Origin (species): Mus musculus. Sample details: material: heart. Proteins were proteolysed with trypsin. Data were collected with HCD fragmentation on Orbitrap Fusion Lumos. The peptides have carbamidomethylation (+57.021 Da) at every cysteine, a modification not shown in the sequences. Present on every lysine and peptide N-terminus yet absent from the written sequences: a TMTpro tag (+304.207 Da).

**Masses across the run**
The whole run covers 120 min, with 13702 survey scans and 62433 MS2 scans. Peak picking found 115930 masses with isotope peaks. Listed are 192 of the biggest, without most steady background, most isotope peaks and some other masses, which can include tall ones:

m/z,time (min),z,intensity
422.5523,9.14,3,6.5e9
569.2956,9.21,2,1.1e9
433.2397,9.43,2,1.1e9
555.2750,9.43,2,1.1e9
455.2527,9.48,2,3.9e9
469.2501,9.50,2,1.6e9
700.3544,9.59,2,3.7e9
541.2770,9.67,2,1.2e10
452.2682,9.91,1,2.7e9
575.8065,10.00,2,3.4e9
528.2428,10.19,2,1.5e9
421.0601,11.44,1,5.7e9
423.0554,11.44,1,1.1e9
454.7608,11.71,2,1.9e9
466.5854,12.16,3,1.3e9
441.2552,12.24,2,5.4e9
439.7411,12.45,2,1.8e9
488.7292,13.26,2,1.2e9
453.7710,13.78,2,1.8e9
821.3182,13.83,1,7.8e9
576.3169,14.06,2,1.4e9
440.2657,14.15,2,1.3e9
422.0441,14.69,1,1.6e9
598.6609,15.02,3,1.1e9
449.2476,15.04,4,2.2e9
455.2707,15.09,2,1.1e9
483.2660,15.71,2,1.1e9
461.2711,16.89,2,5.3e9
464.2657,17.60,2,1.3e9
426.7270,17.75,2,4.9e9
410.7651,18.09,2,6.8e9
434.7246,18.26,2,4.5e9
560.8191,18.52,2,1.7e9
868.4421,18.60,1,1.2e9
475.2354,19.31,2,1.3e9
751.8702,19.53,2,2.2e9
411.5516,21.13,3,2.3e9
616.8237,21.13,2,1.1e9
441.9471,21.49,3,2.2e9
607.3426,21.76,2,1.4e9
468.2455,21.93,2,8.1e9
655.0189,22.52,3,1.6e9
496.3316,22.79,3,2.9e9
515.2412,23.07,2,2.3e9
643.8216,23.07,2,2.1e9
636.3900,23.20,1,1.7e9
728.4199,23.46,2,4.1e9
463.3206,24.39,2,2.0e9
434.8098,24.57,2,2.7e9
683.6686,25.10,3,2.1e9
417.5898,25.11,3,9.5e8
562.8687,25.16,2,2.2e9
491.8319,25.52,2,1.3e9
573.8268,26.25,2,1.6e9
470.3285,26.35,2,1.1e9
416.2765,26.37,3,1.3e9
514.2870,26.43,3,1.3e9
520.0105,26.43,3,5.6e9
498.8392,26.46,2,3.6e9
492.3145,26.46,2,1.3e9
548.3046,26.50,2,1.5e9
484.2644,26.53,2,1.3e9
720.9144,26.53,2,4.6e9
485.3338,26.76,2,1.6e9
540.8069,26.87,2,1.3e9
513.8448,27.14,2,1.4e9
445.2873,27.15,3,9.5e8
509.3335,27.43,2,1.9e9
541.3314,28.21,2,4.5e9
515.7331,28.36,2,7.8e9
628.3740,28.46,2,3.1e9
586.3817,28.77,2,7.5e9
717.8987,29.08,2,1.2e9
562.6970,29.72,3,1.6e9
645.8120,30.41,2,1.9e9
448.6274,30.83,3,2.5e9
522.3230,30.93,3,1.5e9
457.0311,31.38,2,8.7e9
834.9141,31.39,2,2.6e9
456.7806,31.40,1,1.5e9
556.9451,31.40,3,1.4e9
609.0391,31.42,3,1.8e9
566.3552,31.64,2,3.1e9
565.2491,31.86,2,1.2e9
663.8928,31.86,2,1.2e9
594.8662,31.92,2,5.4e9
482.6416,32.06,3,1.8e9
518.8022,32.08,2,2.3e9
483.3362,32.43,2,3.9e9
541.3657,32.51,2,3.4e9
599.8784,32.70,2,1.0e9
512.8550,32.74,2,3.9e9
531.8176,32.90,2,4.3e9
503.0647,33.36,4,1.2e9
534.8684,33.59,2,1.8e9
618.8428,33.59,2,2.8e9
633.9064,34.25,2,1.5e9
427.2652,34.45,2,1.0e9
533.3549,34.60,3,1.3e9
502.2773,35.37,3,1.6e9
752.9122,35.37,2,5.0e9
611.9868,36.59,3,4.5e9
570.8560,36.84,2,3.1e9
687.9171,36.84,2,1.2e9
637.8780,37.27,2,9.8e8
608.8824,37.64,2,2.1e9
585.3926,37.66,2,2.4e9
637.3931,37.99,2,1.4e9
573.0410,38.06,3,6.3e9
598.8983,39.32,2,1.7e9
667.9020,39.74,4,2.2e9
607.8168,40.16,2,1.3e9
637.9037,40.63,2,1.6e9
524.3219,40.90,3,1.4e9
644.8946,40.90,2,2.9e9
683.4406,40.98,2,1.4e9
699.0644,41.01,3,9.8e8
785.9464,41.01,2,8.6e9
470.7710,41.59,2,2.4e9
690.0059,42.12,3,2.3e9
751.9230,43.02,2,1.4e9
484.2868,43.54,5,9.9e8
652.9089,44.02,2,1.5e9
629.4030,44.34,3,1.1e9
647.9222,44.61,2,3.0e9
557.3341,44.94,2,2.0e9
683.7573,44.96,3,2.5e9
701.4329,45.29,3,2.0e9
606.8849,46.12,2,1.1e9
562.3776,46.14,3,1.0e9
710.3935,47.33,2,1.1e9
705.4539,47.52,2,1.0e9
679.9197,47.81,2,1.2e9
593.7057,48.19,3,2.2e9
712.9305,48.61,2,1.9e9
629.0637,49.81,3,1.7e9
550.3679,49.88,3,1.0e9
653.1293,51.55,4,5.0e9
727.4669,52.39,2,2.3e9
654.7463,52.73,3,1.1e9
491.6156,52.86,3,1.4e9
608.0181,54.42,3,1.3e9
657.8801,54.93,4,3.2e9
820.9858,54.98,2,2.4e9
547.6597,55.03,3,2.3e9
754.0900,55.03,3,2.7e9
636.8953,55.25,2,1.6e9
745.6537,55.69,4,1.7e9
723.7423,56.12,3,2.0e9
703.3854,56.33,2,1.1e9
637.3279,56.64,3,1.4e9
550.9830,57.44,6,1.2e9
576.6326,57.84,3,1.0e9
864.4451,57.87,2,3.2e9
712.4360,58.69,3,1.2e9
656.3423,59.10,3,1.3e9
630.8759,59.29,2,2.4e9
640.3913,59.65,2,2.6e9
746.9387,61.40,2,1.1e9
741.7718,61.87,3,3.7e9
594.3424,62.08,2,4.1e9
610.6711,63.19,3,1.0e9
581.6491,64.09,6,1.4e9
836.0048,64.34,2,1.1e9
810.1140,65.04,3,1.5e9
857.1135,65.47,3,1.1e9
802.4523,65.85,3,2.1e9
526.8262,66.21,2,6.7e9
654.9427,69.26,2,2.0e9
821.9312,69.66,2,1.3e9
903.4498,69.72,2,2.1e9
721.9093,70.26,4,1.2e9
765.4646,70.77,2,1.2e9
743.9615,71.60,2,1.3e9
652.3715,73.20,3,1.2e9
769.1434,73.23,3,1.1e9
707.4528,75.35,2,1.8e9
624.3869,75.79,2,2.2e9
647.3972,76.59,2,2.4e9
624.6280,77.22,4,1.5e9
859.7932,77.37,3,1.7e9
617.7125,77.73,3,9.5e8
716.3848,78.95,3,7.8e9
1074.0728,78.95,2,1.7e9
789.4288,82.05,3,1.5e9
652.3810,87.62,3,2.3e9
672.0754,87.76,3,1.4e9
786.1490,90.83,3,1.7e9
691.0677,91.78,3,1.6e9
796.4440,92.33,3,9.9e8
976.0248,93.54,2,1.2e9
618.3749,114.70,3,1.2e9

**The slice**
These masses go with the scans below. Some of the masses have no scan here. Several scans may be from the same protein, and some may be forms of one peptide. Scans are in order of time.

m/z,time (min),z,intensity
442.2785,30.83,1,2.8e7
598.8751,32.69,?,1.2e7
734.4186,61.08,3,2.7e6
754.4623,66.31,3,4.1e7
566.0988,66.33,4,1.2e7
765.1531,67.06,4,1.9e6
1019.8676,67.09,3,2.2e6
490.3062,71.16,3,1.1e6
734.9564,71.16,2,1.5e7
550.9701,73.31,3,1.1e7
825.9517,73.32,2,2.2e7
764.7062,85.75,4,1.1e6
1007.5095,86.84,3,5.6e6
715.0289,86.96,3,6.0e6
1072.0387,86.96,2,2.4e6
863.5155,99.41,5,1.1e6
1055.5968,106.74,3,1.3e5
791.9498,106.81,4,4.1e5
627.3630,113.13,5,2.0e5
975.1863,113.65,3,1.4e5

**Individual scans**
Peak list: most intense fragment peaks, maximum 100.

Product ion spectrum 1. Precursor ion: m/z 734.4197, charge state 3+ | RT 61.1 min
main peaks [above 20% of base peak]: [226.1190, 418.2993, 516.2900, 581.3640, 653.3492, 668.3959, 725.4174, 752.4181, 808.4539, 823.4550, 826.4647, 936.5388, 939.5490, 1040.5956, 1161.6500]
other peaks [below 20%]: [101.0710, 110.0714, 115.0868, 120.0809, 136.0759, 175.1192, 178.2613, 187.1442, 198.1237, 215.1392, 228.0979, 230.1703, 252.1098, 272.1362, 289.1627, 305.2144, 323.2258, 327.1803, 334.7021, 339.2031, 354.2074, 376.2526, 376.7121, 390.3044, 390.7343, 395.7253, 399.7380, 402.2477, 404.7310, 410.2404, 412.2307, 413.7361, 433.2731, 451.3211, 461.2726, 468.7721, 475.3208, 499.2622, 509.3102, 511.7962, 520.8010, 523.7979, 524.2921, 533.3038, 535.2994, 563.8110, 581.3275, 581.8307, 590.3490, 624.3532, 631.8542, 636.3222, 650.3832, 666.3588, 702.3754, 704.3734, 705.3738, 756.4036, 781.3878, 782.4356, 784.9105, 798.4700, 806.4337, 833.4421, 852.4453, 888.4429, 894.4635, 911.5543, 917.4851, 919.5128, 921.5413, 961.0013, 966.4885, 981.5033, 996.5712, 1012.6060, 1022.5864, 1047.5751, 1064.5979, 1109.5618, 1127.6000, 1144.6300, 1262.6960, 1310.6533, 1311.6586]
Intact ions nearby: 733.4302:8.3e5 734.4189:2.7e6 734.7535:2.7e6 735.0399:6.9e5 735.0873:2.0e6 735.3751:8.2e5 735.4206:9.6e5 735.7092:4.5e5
Proposed sequence: IYSGTLTPQLAVHNINR
ID confidence: 0.99
Peak assignments: immonium Q at 101.07 | immonium H at 110.07 | immonium Y at 136.08 | y1 at 175.12 | int(TL-CO) at 187.14 | int(PQ-CO) at 198.12 | int(TL) at 215.14 | int(PQ) at 226.12 | int(HN) at 252.11 | y2-NH3 at 272.14 | y2 at 289.16 | whole tag at 305.21 | y5++ at 327.18 | int(PQL) at 339.20 | y6++ at 376.71 | a1 at 390.30 | y3 at 402.25 | int(PQLA) at 410.24 | y7++ at 412.23 | b1 at 418.30 | y8++ at 468.77 | y4-NH3 at 499.26 | int(PQLAV) at 509.31 | y4 at 516.29 | y9-NH3++ at 524.29 | y10++ at 581.33 | b2 at 581.36 | y10++ M+1 at 581.83 | y11++ at 631.85 | y5-NH3 at 636.32 | b3-H2O at 650.38 | y5 at 653.35 | b3 at 668.40 | b4 at 725.42 | y6 at 752.42 | a5 at 798.47 | y7-NH3 at 806.43 | b5-H2O at 808.45 | y7 at 823.46 | b5 at 826.46 | a6 at 911.55 | y8-NH3 at 919.51 | b6-H2O at 921.54 | y8 at 936.54 | b6 at 939.55 | a7 at 1012.61 | b7-H2O at 1022.59 | b7 at 1040.60 | y9-NH3 at 1047.58 | y9 at 1064.60 | y10-NH3 at 1144.63 | y10 at 1161.65 | y11 at 1262.70

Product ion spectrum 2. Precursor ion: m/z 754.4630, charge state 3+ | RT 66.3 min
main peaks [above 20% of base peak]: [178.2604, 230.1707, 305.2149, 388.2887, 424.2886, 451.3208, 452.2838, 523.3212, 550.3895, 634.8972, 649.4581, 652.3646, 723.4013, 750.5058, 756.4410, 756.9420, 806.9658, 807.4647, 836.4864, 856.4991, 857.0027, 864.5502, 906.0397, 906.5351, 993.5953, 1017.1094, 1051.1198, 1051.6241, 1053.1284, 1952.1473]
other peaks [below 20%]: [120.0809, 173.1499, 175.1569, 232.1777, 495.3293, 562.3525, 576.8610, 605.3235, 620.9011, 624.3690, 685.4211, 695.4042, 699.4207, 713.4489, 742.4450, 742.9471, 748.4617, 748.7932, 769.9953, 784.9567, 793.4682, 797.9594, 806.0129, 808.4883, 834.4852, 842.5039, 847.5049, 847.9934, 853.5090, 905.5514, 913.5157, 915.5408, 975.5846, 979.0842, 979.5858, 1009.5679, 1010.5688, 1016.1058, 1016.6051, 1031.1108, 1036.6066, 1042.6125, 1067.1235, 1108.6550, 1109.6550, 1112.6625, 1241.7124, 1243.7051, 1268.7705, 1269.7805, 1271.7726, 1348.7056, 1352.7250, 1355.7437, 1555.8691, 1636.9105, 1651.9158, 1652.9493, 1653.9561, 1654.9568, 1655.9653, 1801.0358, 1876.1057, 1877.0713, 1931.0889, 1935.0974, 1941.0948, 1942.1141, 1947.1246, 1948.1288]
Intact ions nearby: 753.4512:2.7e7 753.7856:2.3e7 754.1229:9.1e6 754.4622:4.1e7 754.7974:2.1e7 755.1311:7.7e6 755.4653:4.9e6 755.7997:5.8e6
Proposed sequence: FAEALKENTVVK
ID confidence: 0.99
Peak assignments: immonium F at 120.08 | whole tag at 305.21 | a1 at 424.29 | y1 at 451.32 | b1 at 452.28 | a2 at 495.33 | b2 at 523.32 | y2 at 550.39 | int(KE) at 562.35 | a3 at 624.37 | b6++ at 634.90 | y3 at 649.46 | b3 at 652.36 | a4 at 695.40 | b7++ at 699.42 | y7++ at 713.45 | b4 at 723.40 | parent-H2O+++ at 748.46 | parent-NH3+++ at 748.79 | y4 at 750.51 | b8++ at 756.44 | b8++ M+1 at 756.94 | y8++ at 770.00 | b9-H2O++ at 797.96 | b9++ at 806.97 | b9++ M+1 at 807.46 | a5 at 808.49 | b5 at 836.49 | b10-NH3++ at 847.99 | b10++ at 856.50 | b10++ M+1 at 857.00 | y5 at 864.55 | y11++ at 905.55 | b11++ at 906.04 | b11++ M+1 at 906.54 | y6-H2O at 975.58 | y6 at 993.60

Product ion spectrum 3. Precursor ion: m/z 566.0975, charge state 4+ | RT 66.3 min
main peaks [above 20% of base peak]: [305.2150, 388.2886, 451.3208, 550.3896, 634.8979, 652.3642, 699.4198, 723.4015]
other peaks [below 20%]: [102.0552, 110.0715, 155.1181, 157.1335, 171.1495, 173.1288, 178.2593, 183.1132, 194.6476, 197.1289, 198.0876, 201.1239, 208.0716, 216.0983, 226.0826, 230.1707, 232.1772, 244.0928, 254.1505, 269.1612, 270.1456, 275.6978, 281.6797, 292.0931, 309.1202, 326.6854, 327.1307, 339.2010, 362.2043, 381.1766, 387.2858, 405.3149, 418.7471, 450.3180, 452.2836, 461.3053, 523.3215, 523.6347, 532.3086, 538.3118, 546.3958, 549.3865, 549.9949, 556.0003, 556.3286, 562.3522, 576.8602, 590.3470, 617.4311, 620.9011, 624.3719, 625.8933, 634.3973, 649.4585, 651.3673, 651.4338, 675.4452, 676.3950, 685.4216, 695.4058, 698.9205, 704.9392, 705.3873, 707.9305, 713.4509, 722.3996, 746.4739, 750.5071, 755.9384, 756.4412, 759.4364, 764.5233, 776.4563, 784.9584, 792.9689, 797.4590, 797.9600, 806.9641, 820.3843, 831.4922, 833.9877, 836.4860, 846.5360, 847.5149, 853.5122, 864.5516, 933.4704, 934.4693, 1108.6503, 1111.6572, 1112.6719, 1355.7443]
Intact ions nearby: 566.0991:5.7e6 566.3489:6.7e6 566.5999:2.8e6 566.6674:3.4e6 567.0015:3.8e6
Same neutral mass as scan 2, at another charge and at about the same time. Recurring here: scan 2's b8++, b9++, y1, y2, y3, y4, y5 and y7++.
Proposed sequence: FAEALKENTVVK
ID confidence: 0.99
Peak assignments: immonium E at 102.06 | int(TV-CO) at 173.13 | int(TV-H2O) at 183.11 | int(NT-H2O) at 198.09 | int(TV) at 201.12 | int(NT) at 216.10 | int(EN-H2O) at 226.08 | int(EN) at 244.09 | y2++ at 275.70 | whole tag at 305.22 | y1 at 451.32 | b1 at 452.28 | b2 at 523.32 | int(LK) at 546.40 | y2 at 550.39 | int(KE) at 562.35 | int(ALK) at 617.43 | a3 at 624.37 | b6-H2O++ at 625.89 | b6++ at 634.90 | y3 at 649.46 | b3 at 652.36 | int(KEN) at 676.40 | a4 at 695.41 | b7++ at 699.42 | y7-NH3++ at 704.94 | b4-H2O at 705.39 | y7++ at 713.45 | b4 at 723.40 | int(EALK) at 746.47 | y4 at 750.51 | b8++ at 756.44 | b9-H2O++ at 797.96 | b9++ at 806.96 | b5 at 836.49 | y5-H2O at 846.54 | y5-NH3 at 847.51 | y5 at 864.55

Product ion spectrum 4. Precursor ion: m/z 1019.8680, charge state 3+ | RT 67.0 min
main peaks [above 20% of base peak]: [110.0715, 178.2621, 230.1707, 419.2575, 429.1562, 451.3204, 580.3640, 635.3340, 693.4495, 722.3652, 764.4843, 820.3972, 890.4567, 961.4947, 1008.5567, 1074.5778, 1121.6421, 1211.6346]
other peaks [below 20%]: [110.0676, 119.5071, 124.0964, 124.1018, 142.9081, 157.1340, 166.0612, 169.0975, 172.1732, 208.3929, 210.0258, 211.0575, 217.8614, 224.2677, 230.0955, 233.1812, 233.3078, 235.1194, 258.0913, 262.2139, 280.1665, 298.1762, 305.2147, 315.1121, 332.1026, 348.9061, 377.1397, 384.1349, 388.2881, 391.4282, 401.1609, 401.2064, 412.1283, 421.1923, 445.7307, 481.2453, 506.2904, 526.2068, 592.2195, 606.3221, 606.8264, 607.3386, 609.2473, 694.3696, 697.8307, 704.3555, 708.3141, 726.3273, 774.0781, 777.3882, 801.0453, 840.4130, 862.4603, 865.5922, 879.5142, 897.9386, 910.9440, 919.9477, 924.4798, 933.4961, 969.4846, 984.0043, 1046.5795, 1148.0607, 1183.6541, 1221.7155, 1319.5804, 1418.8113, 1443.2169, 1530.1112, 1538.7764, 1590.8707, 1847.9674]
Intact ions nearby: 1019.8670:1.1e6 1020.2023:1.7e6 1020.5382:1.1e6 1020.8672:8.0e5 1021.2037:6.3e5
Proposed sequence: NSESPAAIHPCGNPTVIEDALEK
ID confidence: 0.99
Peak assignments: immonium H at 110.07 | int(PA) at 169.10 | int(PC-CO) at 230.10 | int(HP) at 235.12 | int(PC) at 258.09 | int(PTV-H2O) at 280.17 | int(PTV) at 298.18 | whole tag at 305.21 | int(PCG) at 315.11 | int(CGN) at 332.10 | b1 at 419.26 | int(PCGN) at 429.16 | y1 at 451.32 | b2 at 506.29 | int(PCGNP) at 526.21 | y2 at 580.36 | b9++ at 606.32 | b9++ M+1 at 606.83 | a3 at 607.34 | b3 at 635.33 | y3 at 693.45 | a4 at 694.37 | b4-H2O at 704.36 | b4 at 722.37 | y4 at 764.48 | b13++ at 820.40 | a6 at 862.46 | y5 at 879.51 | b6 at 890.46 | a7 at 933.50 | b7 at 961.49 | y15-NH3++ at 984.00 | y6 at 1008.56 | a8 at 1046.58 | b8 at 1074.58 | y7 at 1121.64 | b9 at 1211.63 | y10 at 1418.81

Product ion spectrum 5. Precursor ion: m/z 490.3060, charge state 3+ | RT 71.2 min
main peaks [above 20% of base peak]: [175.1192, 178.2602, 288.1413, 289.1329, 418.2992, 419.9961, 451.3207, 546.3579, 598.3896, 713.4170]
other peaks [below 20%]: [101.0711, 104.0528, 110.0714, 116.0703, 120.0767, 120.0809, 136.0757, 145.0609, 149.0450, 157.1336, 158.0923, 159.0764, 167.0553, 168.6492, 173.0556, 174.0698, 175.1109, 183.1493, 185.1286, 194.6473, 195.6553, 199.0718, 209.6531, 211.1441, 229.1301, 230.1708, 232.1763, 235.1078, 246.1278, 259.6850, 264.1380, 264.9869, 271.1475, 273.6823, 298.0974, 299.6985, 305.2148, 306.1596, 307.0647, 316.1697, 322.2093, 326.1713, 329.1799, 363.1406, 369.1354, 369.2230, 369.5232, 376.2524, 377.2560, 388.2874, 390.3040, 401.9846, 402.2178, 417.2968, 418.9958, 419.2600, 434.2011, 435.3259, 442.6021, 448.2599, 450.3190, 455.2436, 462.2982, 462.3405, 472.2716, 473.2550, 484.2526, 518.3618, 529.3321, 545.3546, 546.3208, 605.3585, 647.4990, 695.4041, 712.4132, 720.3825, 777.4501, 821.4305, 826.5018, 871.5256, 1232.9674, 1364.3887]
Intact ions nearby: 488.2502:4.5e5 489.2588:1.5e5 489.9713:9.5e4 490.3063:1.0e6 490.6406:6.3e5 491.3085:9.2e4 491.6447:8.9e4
Proposed sequence: LQPLDFK
ID confidence: 0.99
Peak assignments: immonium Q at 101.07 | immonium F at 120.08 | y2++ at 299.70 | whole tag at 305.21 | int(PLD) at 326.17 | a1 at 390.30 | b1 at 418.30 | y1 at 451.32 | a2 at 518.36 | b2-NH3 at 529.33 | b2 at 546.36 | y2 at 598.39 | y3-H2O at 695.40 | y3 at 713.42 | y4 at 826.50 | b5 at 871.53

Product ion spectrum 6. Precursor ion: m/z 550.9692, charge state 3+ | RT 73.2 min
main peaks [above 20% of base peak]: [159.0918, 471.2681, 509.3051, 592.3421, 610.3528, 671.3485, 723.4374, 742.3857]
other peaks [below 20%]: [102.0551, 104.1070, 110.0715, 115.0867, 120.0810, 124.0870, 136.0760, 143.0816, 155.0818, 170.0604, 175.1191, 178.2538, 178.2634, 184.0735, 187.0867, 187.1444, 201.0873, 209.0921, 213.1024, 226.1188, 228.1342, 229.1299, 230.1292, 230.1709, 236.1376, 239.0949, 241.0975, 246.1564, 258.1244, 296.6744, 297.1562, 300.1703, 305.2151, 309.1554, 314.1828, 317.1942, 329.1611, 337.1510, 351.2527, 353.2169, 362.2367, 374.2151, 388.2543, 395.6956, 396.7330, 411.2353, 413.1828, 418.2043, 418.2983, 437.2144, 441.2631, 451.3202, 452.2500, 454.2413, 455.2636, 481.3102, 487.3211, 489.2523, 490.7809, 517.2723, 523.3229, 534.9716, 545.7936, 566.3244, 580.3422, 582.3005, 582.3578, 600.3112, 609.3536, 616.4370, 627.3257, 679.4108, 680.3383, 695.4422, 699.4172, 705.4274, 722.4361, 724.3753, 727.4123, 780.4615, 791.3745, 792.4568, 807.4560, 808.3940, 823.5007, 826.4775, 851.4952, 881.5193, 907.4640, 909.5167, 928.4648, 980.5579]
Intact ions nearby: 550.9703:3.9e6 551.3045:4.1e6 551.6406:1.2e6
Proposed sequence: GFTLWAAEPGAAR
ID confidence: 0.99
Peak assignments: immonium E at 102.06 | int(AA-CO) at 115.09 | immonium F at 120.08 | int(AA) at 143.08 | int(PG) at 155.08 | immonium W at 159.09 | y1 at 175.12 | int(AE) at 201.09 | int(PGA) at 226.12 | y2-NH3 at 229.13 | int(WA-CO) at 230.13 | y5++ at 236.14 | y2 at 246.16 | int(WA) at 258.12 | int(PGAA) at 297.16 | y3-NH3 at 300.17 | whole tag at 305.22 | y3 at 317.19 | int(WAA) at 329.16 | b1 at 362.24 | y4 at 374.22 | y5-NH3 at 454.24 | y5 at 471.27 | a2 at 481.31 | b2 at 509.31 | y6-H2O at 582.30 | a3 at 582.36 | b3-H2O at 592.34 | y6 at 600.31 | b3 at 610.35 | y7 at 671.35 | a4 at 695.44 | b4-H2O at 705.43 | b4 at 723.44 | y8-H2O at 724.38 | y8 at 742.39 | a5 at 881.52 | b5 at 909.52 | y9 at 928.46 | b6 at 980.56

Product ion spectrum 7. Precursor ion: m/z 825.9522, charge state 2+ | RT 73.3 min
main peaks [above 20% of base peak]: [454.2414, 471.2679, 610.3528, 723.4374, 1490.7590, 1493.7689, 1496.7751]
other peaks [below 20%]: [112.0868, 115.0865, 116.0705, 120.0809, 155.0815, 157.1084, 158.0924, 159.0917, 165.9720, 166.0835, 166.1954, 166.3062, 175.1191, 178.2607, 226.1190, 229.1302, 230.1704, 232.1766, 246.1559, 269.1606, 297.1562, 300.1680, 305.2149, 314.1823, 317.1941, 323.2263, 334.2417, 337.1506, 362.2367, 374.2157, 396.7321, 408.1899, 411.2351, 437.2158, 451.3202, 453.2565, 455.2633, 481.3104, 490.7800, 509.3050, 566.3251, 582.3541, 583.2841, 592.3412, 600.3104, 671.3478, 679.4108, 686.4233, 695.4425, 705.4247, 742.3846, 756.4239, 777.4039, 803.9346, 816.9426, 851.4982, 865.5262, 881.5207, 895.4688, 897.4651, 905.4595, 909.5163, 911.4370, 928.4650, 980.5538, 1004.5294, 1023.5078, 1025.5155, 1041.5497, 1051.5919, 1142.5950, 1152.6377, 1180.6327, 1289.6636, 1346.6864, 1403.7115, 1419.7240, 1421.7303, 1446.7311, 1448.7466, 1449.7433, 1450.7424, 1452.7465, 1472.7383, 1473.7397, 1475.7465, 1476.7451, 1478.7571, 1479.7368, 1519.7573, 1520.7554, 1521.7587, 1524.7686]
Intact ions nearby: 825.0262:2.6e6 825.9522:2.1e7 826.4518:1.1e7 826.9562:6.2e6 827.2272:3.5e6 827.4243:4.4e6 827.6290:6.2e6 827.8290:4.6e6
The same neutral mass as scan 6, at another charge and at about the same time. Shared peaks include scan 6's y2, y3, y4, y5, y6, y7, y8 and y9.
Proposed sequence: GFTLWAAEPGAAR
ID confidence: 0.99
Peak assignments: immonium R-NH3 at 112.09 | immonium F at 120.08 | int(PG) at 155.08 | y1-H2O at 157.11 | y1-NH3 at 158.09 | immonium W at 159.09 | y1 at 175.12 | int(PGA) at 226.12 | y2-NH3 at 229.13 | y2 at 246.16 | int(PGAA) at 297.16 | y3-NH3 at 300.17 | whole tag at 305.21 | y3 at 317.19 | a1 at 334.24 | b1 at 362.24 | y4 at 374.22 | y5-NH3 at 454.24 | y5 at 471.27 | a2 at 481.31 | b2 at 509.31 | a3 at 582.35 | y6-NH3 at 583.28 | b3-H2O at 592.34 | y6 at 600.31 | b3 at 610.35 | y7 at 671.35 | a4 at 695.44 | b4-H2O at 705.42 | b4 at 723.44 | y8 at 742.38 | parent-H2O++ at 816.94 | a5 at 881.52 | b5 at 909.52 | y9-NH3 at 911.44 | y9 at 928.47 | b6 at 980.55 | y10 at 1041.55 | b7 at 1051.59 | y11 at 1142.60 | a8 at 1152.64 | b8 at 1180.63 | y12 at 1289.66

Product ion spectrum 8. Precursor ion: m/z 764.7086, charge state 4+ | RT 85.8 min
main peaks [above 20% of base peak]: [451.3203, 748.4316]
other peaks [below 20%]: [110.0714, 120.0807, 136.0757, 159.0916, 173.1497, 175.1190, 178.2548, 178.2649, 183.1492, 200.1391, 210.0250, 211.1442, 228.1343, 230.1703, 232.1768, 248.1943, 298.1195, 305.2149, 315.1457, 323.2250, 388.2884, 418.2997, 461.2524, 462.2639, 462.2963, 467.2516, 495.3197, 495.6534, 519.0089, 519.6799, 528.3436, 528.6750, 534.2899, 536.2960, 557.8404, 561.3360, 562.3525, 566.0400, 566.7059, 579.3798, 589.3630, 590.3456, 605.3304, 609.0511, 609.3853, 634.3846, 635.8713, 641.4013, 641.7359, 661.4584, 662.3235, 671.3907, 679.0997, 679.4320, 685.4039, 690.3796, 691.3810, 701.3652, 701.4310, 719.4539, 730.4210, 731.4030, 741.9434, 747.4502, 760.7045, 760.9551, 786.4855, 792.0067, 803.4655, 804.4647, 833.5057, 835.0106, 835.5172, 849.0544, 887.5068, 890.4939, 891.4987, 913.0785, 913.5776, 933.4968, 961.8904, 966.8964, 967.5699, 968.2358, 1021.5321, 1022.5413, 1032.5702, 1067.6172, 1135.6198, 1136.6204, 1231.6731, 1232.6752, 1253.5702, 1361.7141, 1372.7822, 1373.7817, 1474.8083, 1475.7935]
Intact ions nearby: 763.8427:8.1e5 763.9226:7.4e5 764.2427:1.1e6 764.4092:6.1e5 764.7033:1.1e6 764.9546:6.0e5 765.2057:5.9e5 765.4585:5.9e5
Proposed sequence: KADKQVLEPLMSLEVTVSR
ID confidence: 0.90
Peak assignments: y1 at 175.12 | whole tag at 305.21 | y4 at 462.26 | b3++ at 462.30 | b5+++ at 495.32 | b5+++ M+1 at 495.65 | b6+++ at 528.34 | b6+++ M+1 at 528.68 | y5 at 561.34 | b7+++ at 566.04 | b8+++ at 609.05 | b9+++ at 641.40 | b9+++ M+1 at 641.74 | b10+++ at 679.10 | b10+++ M+1 at 679.43 | y6 at 690.38 | b6++ at 792.01 | y7 at 803.47 | y8 at 890.49 | y8 M+1 at 891.50 | b8++ at 913.08 | y9 at 1021.53 | y11 at 1231.67

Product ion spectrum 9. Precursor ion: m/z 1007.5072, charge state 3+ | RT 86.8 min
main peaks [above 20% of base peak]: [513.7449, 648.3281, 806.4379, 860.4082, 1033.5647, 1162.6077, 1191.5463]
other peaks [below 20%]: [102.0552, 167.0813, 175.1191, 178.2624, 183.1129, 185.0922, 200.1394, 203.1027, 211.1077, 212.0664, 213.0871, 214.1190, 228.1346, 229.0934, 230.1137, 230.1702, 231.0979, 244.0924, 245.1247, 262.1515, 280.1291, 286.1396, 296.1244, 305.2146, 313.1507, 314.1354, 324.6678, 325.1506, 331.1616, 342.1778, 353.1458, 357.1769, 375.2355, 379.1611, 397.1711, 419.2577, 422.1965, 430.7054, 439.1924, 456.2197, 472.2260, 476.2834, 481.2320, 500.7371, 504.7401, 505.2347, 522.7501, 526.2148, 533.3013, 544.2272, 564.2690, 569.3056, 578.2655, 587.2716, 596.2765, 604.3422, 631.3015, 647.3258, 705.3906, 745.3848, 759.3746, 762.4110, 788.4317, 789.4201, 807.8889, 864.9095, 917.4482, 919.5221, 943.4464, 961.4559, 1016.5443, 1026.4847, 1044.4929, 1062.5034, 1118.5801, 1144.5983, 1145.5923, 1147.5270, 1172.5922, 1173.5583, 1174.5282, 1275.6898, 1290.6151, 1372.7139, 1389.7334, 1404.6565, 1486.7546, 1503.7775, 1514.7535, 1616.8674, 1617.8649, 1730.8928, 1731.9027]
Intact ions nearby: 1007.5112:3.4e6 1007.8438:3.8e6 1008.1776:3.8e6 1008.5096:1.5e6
Proposed sequence: NNDPDTTEVNLNNIENITTQTLSR
ID confidence: 0.99
Peak assignments: immonium E at 102.06 | y1 at 175.12 | int(DP-CO) at 185.09 | int(NL-CO) at 200.14 | int(TT) at 203.10 | int(DP) at 213.09 | int(VN) at 214.12 | int(NL) at 228.13 | int(NN) at 229.09 | int(TQ) at 230.11 | int(TE) at 231.10 | int(EN) at 244.09 | y2-NH3 at 245.12 | y2 at 262.15 | int(PDT-H2O) at 296.12 | whole tag at 305.21 | int(TTQ-H2O) at 313.15 | int(PDT) at 314.14 | int(TTQ) at 331.16 | int(NLN) at 342.18 | int(NIE) at 357.18 | y3 at 375.24 | b1 at 419.26 | int(NLNN) at 456.22 | y4 at 476.28 | b2 at 533.30 | int(PDTTE) at 544.23 | y5 at 604.34 | b3-NH3 at 631.30 | b3 at 648.33 | y6 at 705.39 | b4 at 745.38 | y7-H2O at 788.43 | y7 at 806.44 | b5 at 860.41 | y8 at 919.52 | b6-H2O at 943.45 | b6 at 961.46 | y9-NH3 at 1016.54 | y9 at 1033.56 | b7-H2O at 1044.49 | b7 at 1062.50 | y10-H2O at 1144.60 | y10-H2O M+1 at 1145.59 | y10 at 1162.61 | b8-NH3 at 1174.53 | b8 at 1191.55 | y11 at 1275.69 | b9 at 1290.62 | y12-NH3 at 1372.71 | y12 at 1389.73 | b10 at 1404.66 | y13-NH3 at 1486.75 | y13 at 1503.78 | y14 at 1616.87 | y14 M+1 at 1617.86 | y15 at 1730.89 | y15 M+1 at 1731.90

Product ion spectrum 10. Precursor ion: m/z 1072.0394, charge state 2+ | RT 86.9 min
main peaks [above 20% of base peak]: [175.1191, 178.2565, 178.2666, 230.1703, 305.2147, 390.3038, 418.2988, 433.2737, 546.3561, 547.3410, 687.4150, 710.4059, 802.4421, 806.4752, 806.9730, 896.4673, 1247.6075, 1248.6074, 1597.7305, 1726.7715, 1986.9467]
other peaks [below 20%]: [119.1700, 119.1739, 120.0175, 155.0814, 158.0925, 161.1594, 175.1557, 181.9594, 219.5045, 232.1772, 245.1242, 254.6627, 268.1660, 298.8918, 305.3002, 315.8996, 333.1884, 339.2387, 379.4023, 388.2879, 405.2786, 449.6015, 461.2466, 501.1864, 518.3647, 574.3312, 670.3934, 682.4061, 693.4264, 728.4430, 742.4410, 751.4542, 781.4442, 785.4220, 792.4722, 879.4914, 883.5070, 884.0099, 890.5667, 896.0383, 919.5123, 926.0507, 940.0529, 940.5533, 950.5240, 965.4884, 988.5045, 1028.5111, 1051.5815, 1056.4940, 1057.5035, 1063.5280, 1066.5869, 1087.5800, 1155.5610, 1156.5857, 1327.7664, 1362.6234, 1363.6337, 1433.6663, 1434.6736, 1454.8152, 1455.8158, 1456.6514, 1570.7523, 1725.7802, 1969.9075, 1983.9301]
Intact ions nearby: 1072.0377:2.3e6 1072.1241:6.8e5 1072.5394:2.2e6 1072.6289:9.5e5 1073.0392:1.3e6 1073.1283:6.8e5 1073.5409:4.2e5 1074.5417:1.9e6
Proposed sequence: IEYADCVGEDLLQASR
ID confidence: 0.99
Peak assignments: y1-NH3 at 158.09 | y1 at 175.12 | y2-NH3 at 245.12 | whole tag at 305.21 | y3 at 333.19 | a1 at 390.30 | b1 at 418.30 | y4 at 461.25 | b2 at 547.34 | y5 at 574.33 | y6-NH3 at 670.39 | a3 at 682.41 | y6 at 687.42 | b3 at 710.41 | b4 at 781.44 | y7-NH3 at 785.42 | y7 at 802.44 | b5 at 896.47 | y9 at 988.50 | a6 at 1028.51 | b6 at 1056.49 | b6 M+1 at 1057.50 | parent-NH3++ at 1063.53 | y10 at 1087.58 | b7 at 1155.56 | y11 at 1247.61 | y11 M+1 at 1248.61 | y12 at 1362.62 | y12 M+1 at 1363.63 | y13 at 1433.67 | y13 M+1 at 1434.67 | b10 at 1456.65 | y15 at 1725.78

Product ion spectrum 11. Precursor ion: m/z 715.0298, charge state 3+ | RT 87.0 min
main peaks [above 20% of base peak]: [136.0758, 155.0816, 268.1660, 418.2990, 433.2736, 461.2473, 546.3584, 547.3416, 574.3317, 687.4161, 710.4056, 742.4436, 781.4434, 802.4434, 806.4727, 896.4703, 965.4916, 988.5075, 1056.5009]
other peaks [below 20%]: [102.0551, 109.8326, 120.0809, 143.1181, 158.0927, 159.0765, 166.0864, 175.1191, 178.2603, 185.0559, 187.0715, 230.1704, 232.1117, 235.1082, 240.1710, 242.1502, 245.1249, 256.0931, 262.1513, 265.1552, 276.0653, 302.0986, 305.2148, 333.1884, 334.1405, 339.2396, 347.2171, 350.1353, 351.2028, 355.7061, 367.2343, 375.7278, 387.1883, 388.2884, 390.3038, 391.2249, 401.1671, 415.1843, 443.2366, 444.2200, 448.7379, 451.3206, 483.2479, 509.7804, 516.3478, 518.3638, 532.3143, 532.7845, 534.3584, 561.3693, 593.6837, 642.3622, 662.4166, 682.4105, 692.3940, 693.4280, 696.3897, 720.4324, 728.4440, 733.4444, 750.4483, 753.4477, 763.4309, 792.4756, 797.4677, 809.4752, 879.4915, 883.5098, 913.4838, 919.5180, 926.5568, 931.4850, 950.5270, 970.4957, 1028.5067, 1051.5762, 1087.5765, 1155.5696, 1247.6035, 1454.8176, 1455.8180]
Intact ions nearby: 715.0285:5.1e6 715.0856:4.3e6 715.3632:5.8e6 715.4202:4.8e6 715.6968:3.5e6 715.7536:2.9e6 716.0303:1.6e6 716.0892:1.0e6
The same neutral mass as scan 10, at another charge and at about the same time. Recurring here: scan 10's y3, y4, y5, y6, y7, y9, y10 and y11.
Proposed sequence: IEYADCVGEDLLQASR
ID confidence: 0.99
Peak assignments: immonium E at 102.06 | immonium Y at 136.08 | y1-NH3 at 158.09 | int(AS) at 159.08 | y1 at 175.12 | int(AD) at 187.07 | int(YA) at 235.11 | int(LQ) at 242.15 | y2-NH3 at 245.12 | y2 at 262.15 | int(DC) at 276.07 | int(GED) at 302.10 | whole tag at 305.21 | y3 at 333.19 | int(YAD) at 350.14 | a1 at 390.30 | int(VGED) at 401.17 | int(GEDL) at 415.18 | b1 at 418.30 | y4-H2O at 443.24 | y4-NH3 at 444.22 | y4 at 461.25 | b2 at 547.34 | y5 at 574.33 | a3 at 682.41 | y6 at 687.42 | b3-H2O at 692.39 | b3 at 710.41 | a4 at 753.45 | b4-H2O at 763.43 | b4 at 781.44 | y7 at 802.44 | b5 at 896.47 | y8-H2O at 913.48 | y8 at 931.49 | y9-H2O at 970.50 | y9 at 988.51 | a6 at 1028.51 | b6 at 1056.50 | y10 at 1087.58 | b7 at 1155.57 | y11 at 1247.60

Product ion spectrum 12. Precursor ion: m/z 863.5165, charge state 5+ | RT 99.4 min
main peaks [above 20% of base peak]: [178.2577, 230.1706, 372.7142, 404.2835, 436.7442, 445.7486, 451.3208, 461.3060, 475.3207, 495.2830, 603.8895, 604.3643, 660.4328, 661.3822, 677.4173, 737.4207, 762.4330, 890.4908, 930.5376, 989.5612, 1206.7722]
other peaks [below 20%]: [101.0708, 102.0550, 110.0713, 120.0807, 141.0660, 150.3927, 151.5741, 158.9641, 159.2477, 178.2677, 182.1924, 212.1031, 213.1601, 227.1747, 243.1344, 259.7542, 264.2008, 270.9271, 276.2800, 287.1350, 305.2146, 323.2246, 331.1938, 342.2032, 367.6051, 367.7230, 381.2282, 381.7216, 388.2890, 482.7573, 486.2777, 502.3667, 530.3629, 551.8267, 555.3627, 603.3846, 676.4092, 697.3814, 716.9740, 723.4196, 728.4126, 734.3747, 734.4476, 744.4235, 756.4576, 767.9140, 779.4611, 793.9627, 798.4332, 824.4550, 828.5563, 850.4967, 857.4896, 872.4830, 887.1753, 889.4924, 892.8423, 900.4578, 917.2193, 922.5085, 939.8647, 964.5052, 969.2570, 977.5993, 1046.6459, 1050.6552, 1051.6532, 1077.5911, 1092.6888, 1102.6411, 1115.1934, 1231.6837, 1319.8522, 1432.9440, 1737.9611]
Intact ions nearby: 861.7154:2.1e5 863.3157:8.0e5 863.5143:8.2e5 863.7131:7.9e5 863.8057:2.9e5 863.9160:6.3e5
Proposed sequence: VAEGTQVLELPFKGDDITM(ox)VLILPKPEK
ID confidence: 0.90
Peak assignments: immonium Q at 101.07 | immonium E at 102.06 | immonium F at 120.08 | int(VL) at 213.16 | int(LI) at 227.17 | int(LE) at 243.13 | int(GTQ) at 287.14 | whole tag at 305.21 | int(VLE) at 342.20 | b1 at 404.28 | y1 at 451.32 | b2 at 475.32 | int(PK-CO) at 502.37 | int(PK) at 530.36 | y4++ at 555.36 | y5++ at 603.89 | b3 at 604.36 | y6++ at 660.43 | b4 at 661.38 | y3 at 677.42 | y7++ at 716.97 | b5-H2O at 744.42 | int(PKPE) at 756.46 | b5 at 762.43 | b6-H2O at 872.48 | b6 at 890.49 | int(PFKGDD) at 964.51 | b7 at 989.56 | y4-NH3 at 1092.69 | b8 at 1102.64 | y5 at 1206.77 | b9 at 1231.68 | y6 at 1319.85 | y7 at 1432.94

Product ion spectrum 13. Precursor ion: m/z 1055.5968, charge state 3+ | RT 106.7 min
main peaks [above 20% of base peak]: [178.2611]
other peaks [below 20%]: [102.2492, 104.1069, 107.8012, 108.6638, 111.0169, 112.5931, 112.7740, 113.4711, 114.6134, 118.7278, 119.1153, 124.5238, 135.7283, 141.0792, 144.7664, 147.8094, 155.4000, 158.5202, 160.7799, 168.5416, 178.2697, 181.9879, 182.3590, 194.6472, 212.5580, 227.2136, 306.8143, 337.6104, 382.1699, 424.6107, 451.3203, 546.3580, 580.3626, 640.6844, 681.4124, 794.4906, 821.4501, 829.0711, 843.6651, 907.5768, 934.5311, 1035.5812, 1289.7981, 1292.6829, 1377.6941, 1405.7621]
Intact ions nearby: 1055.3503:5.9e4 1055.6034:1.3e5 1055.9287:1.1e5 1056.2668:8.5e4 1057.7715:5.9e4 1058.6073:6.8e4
Proposed sequence: QIGW(diox)LTEQLPSGGTAPTLALLTEK
ID confidence: 0.85
Peak assignments: y1 at 451.32 | b2 at 546.36 | y2 at 580.36 | y3 at 681.41 | y4 at 794.49 | b4 at 821.45 | y5 at 907.58 | b5 at 934.53 | b6 at 1035.58 | y9 at 1289.80 | b8 at 1292.68 | b9 at 1405.76

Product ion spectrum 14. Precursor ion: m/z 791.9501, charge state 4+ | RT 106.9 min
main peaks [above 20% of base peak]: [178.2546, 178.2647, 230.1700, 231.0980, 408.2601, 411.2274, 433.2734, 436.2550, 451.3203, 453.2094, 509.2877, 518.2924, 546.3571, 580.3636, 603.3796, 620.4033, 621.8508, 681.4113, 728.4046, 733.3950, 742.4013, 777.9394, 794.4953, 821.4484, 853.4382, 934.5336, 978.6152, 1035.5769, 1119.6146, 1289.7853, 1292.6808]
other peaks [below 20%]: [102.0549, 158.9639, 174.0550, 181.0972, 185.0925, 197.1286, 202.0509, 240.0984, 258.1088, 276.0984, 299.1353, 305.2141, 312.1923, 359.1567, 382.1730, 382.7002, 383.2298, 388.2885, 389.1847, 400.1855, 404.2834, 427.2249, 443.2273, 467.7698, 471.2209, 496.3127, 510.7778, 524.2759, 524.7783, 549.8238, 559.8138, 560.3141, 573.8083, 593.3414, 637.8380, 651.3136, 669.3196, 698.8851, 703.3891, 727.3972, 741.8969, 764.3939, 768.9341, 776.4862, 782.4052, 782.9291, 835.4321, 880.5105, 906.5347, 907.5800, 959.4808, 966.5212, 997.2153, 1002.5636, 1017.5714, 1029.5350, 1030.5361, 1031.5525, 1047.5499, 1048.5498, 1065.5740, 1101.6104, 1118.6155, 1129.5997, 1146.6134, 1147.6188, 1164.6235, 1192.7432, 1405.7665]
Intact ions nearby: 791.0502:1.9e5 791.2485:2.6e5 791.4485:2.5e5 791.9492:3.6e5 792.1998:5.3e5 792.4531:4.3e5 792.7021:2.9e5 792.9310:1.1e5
The same neutral mass as scan 13, in a different charge state and at about the same time. Shared peaks include scan 13's b6, b8, b9, y1, y2, y3, y4 and y5.
Proposed sequence: QIGW(diox)LTEQLPSGGTAPTLALLTEK
ID confidence: 0.90
Peak assignments: immonium E at 102.05 | int(PSGG) at 299.14 | whole tag at 305.21 | int(PTL) at 312.19 | int(TEQ) at 359.16 | int(APTL) at 383.23 | int(IGW(diox)) at 389.18 | int(PSGGT) at 400.19 | b1 at 433.27 | y1 at 451.32 | int(PSGGTA) at 471.22 | int(PTLAL) at 496.31 | b2 at 546.36 | y2 at 580.36 | b3 at 603.38 | y3 at 681.41 | y4-H2O at 776.49 | y4 at 794.50 | b4 at 821.45 | y15++ at 880.51 | a5 at 906.53 | y5 at 907.58 | b5 at 934.53 | y6 at 978.62 | b6-H2O at 1017.57 | b6 at 1035.58 | b7-H2O at 1146.61 | b7 at 1164.62 | y8 at 1192.74 | b8 at 1292.68 | b9 at 1405.77

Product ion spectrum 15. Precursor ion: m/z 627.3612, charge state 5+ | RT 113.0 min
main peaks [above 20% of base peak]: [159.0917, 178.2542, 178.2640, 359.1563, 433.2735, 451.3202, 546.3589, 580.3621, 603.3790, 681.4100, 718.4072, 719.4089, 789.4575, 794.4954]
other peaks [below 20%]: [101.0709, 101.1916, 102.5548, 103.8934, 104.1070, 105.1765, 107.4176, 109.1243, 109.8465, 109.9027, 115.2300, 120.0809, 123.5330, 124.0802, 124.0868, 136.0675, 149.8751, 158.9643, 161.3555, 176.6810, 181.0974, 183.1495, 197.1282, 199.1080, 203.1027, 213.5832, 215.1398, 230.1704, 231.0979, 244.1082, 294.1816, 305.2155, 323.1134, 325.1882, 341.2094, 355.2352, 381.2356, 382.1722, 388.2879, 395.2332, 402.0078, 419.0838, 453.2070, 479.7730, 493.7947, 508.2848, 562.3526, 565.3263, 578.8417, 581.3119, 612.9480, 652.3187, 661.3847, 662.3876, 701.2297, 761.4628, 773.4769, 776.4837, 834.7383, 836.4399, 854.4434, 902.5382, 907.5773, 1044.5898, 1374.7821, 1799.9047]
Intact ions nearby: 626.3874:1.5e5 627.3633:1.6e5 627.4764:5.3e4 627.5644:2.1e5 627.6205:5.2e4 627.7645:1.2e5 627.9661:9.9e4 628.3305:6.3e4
Relative to scan 13, the neutral mass is about 32.00 Da lighter. Recurring here: scan 13's b2, y1, y2, y3, y4 and y5. Moved by the same mass: scan 13's b4 to 789.46, b5 to 902.54.
Proposed sequence: QIGWLTEQLPSGGTAPTLALLTEK
ID confidence: 0.90
Peak assignments: immonium Q at 101.07 | immonium W at 159.09 | int(PT-H2O) at 181.10 | int(LT-H2O) at 197.13 | int(PT) at 199.11 | int(TE-CO) at 203.10 | int(LT) at 215.14 | int(TE) at 231.10 | int(GW) at 244.11 | whole tag at 305.22 | y3++ at 341.21 | int(TEQ) at 359.16 | b1 at 433.27 | y1 at 451.32 | b2 at 546.36 | y2-H2O at 562.35 | y2 at 580.36 | b3 at 603.38 | y3 at 681.41 | a4 at 761.46 | y4-H2O at 776.48 | b4 at 789.46 | y4 at 794.50 | b5 at 902.54 | y5 at 907.58

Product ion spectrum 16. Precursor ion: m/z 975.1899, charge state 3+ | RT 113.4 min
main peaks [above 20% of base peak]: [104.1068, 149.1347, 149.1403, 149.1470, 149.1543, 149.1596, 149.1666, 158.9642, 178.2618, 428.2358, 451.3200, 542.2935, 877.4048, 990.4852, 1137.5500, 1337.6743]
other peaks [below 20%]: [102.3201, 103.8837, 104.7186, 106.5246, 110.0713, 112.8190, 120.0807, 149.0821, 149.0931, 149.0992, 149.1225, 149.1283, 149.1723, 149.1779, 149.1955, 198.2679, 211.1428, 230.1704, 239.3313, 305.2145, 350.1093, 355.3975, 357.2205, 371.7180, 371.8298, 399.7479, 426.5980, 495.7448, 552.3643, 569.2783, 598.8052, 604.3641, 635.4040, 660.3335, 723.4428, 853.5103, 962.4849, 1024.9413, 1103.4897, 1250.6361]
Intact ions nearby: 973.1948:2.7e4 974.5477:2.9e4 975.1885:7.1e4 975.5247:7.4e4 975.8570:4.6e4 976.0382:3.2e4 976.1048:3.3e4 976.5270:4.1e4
Proposed sequence: NDNDNIFLSPLSISTAFAM(ox)TK
ID confidence: 0.90
Peak assignments: immonium F at 120.08 | whole tag at 305.21 | y1 at 451.32 | y2 at 552.36 | y3-CH4SO at 635.40 | y5-CH4SO at 853.51 | b5 at 877.40 | a6 at 962.48 | b6 at 990.49 | b7 at 1137.55 | b8 at 1250.64 | b9 at 1337.67

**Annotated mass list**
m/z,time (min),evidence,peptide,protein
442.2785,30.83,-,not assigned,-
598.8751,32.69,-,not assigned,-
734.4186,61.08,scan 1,IYSGTLTPQLAVHNINR,Gfm2
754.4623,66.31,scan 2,FAEALKENTVVK,Lmod2
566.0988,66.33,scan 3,FAEALKENTVVK,Lmod2
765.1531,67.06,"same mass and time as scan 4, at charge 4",NSESPAAIHPCGNPTVIEDALEK,Lmod2
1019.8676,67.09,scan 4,NSESPAAIHPCGNPTVIEDALEK,Lmod2
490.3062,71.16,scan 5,LQPLDFK,Serpinc1
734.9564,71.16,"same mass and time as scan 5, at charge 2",LQPLDFK,Serpinc1
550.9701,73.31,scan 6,GFTLWAAEPGAAR,Snta1
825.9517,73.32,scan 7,GFTLWAAEPGAAR,Snta1
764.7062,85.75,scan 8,KADKQVLEPLMSLEVTVSR,Gfm2
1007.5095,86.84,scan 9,NNDPDTTEVNLNNIENITTQTLSR,Lmod2
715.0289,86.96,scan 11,IEYADCVGEDLLQASR,Gfm2
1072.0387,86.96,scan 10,IEYADCVGEDLLQASR,Gfm2
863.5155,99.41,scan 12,VAEGTQVLELPFKGDDITM(ox)VLILPKPEK,Serpinc1
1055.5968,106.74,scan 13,QIGW(diox)LTEQLPSGGTAPTLALLTEK,Snta1
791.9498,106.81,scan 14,QIGW(diox)LTEQLPSGGTAPTLALLTEK,Snta1
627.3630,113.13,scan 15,QIGWLTEQLPSGGTAPTLALLTEK,Snta1
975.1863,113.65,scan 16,NDNDNIFLSPLSISTAFAM(ox)TK,Serpinc1

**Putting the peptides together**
- Scans 1, 8, 10 and 11: 3 peptides of Ribosome-releasing factor 2, mitochondrial (Gfm2, Q8R2Q4). These scans cover residues 388-404, 606-621 and 677-695 of its 779 residues.
- Scans 2, 3, 4 and 9: 3 peptides of Leiomodin-2 (Lmod2, Q3UHZ5). These scans cover residues 190-212 and 215-250 of its 550 residues.
- Scans 5, 12 and 16: 3 peptides of Antithrombin-III (Serpinc1, P32261). These scans cover residues 104-124, 203-209 and 296-323 of its 465 residues.
- Scans 6, 7, 13, 14 and 15: 2 peptides of Alpha-1-syntrophin (Snta1, Q61234). These scans cover residues 290-313 and 428-440 of its 503 residues.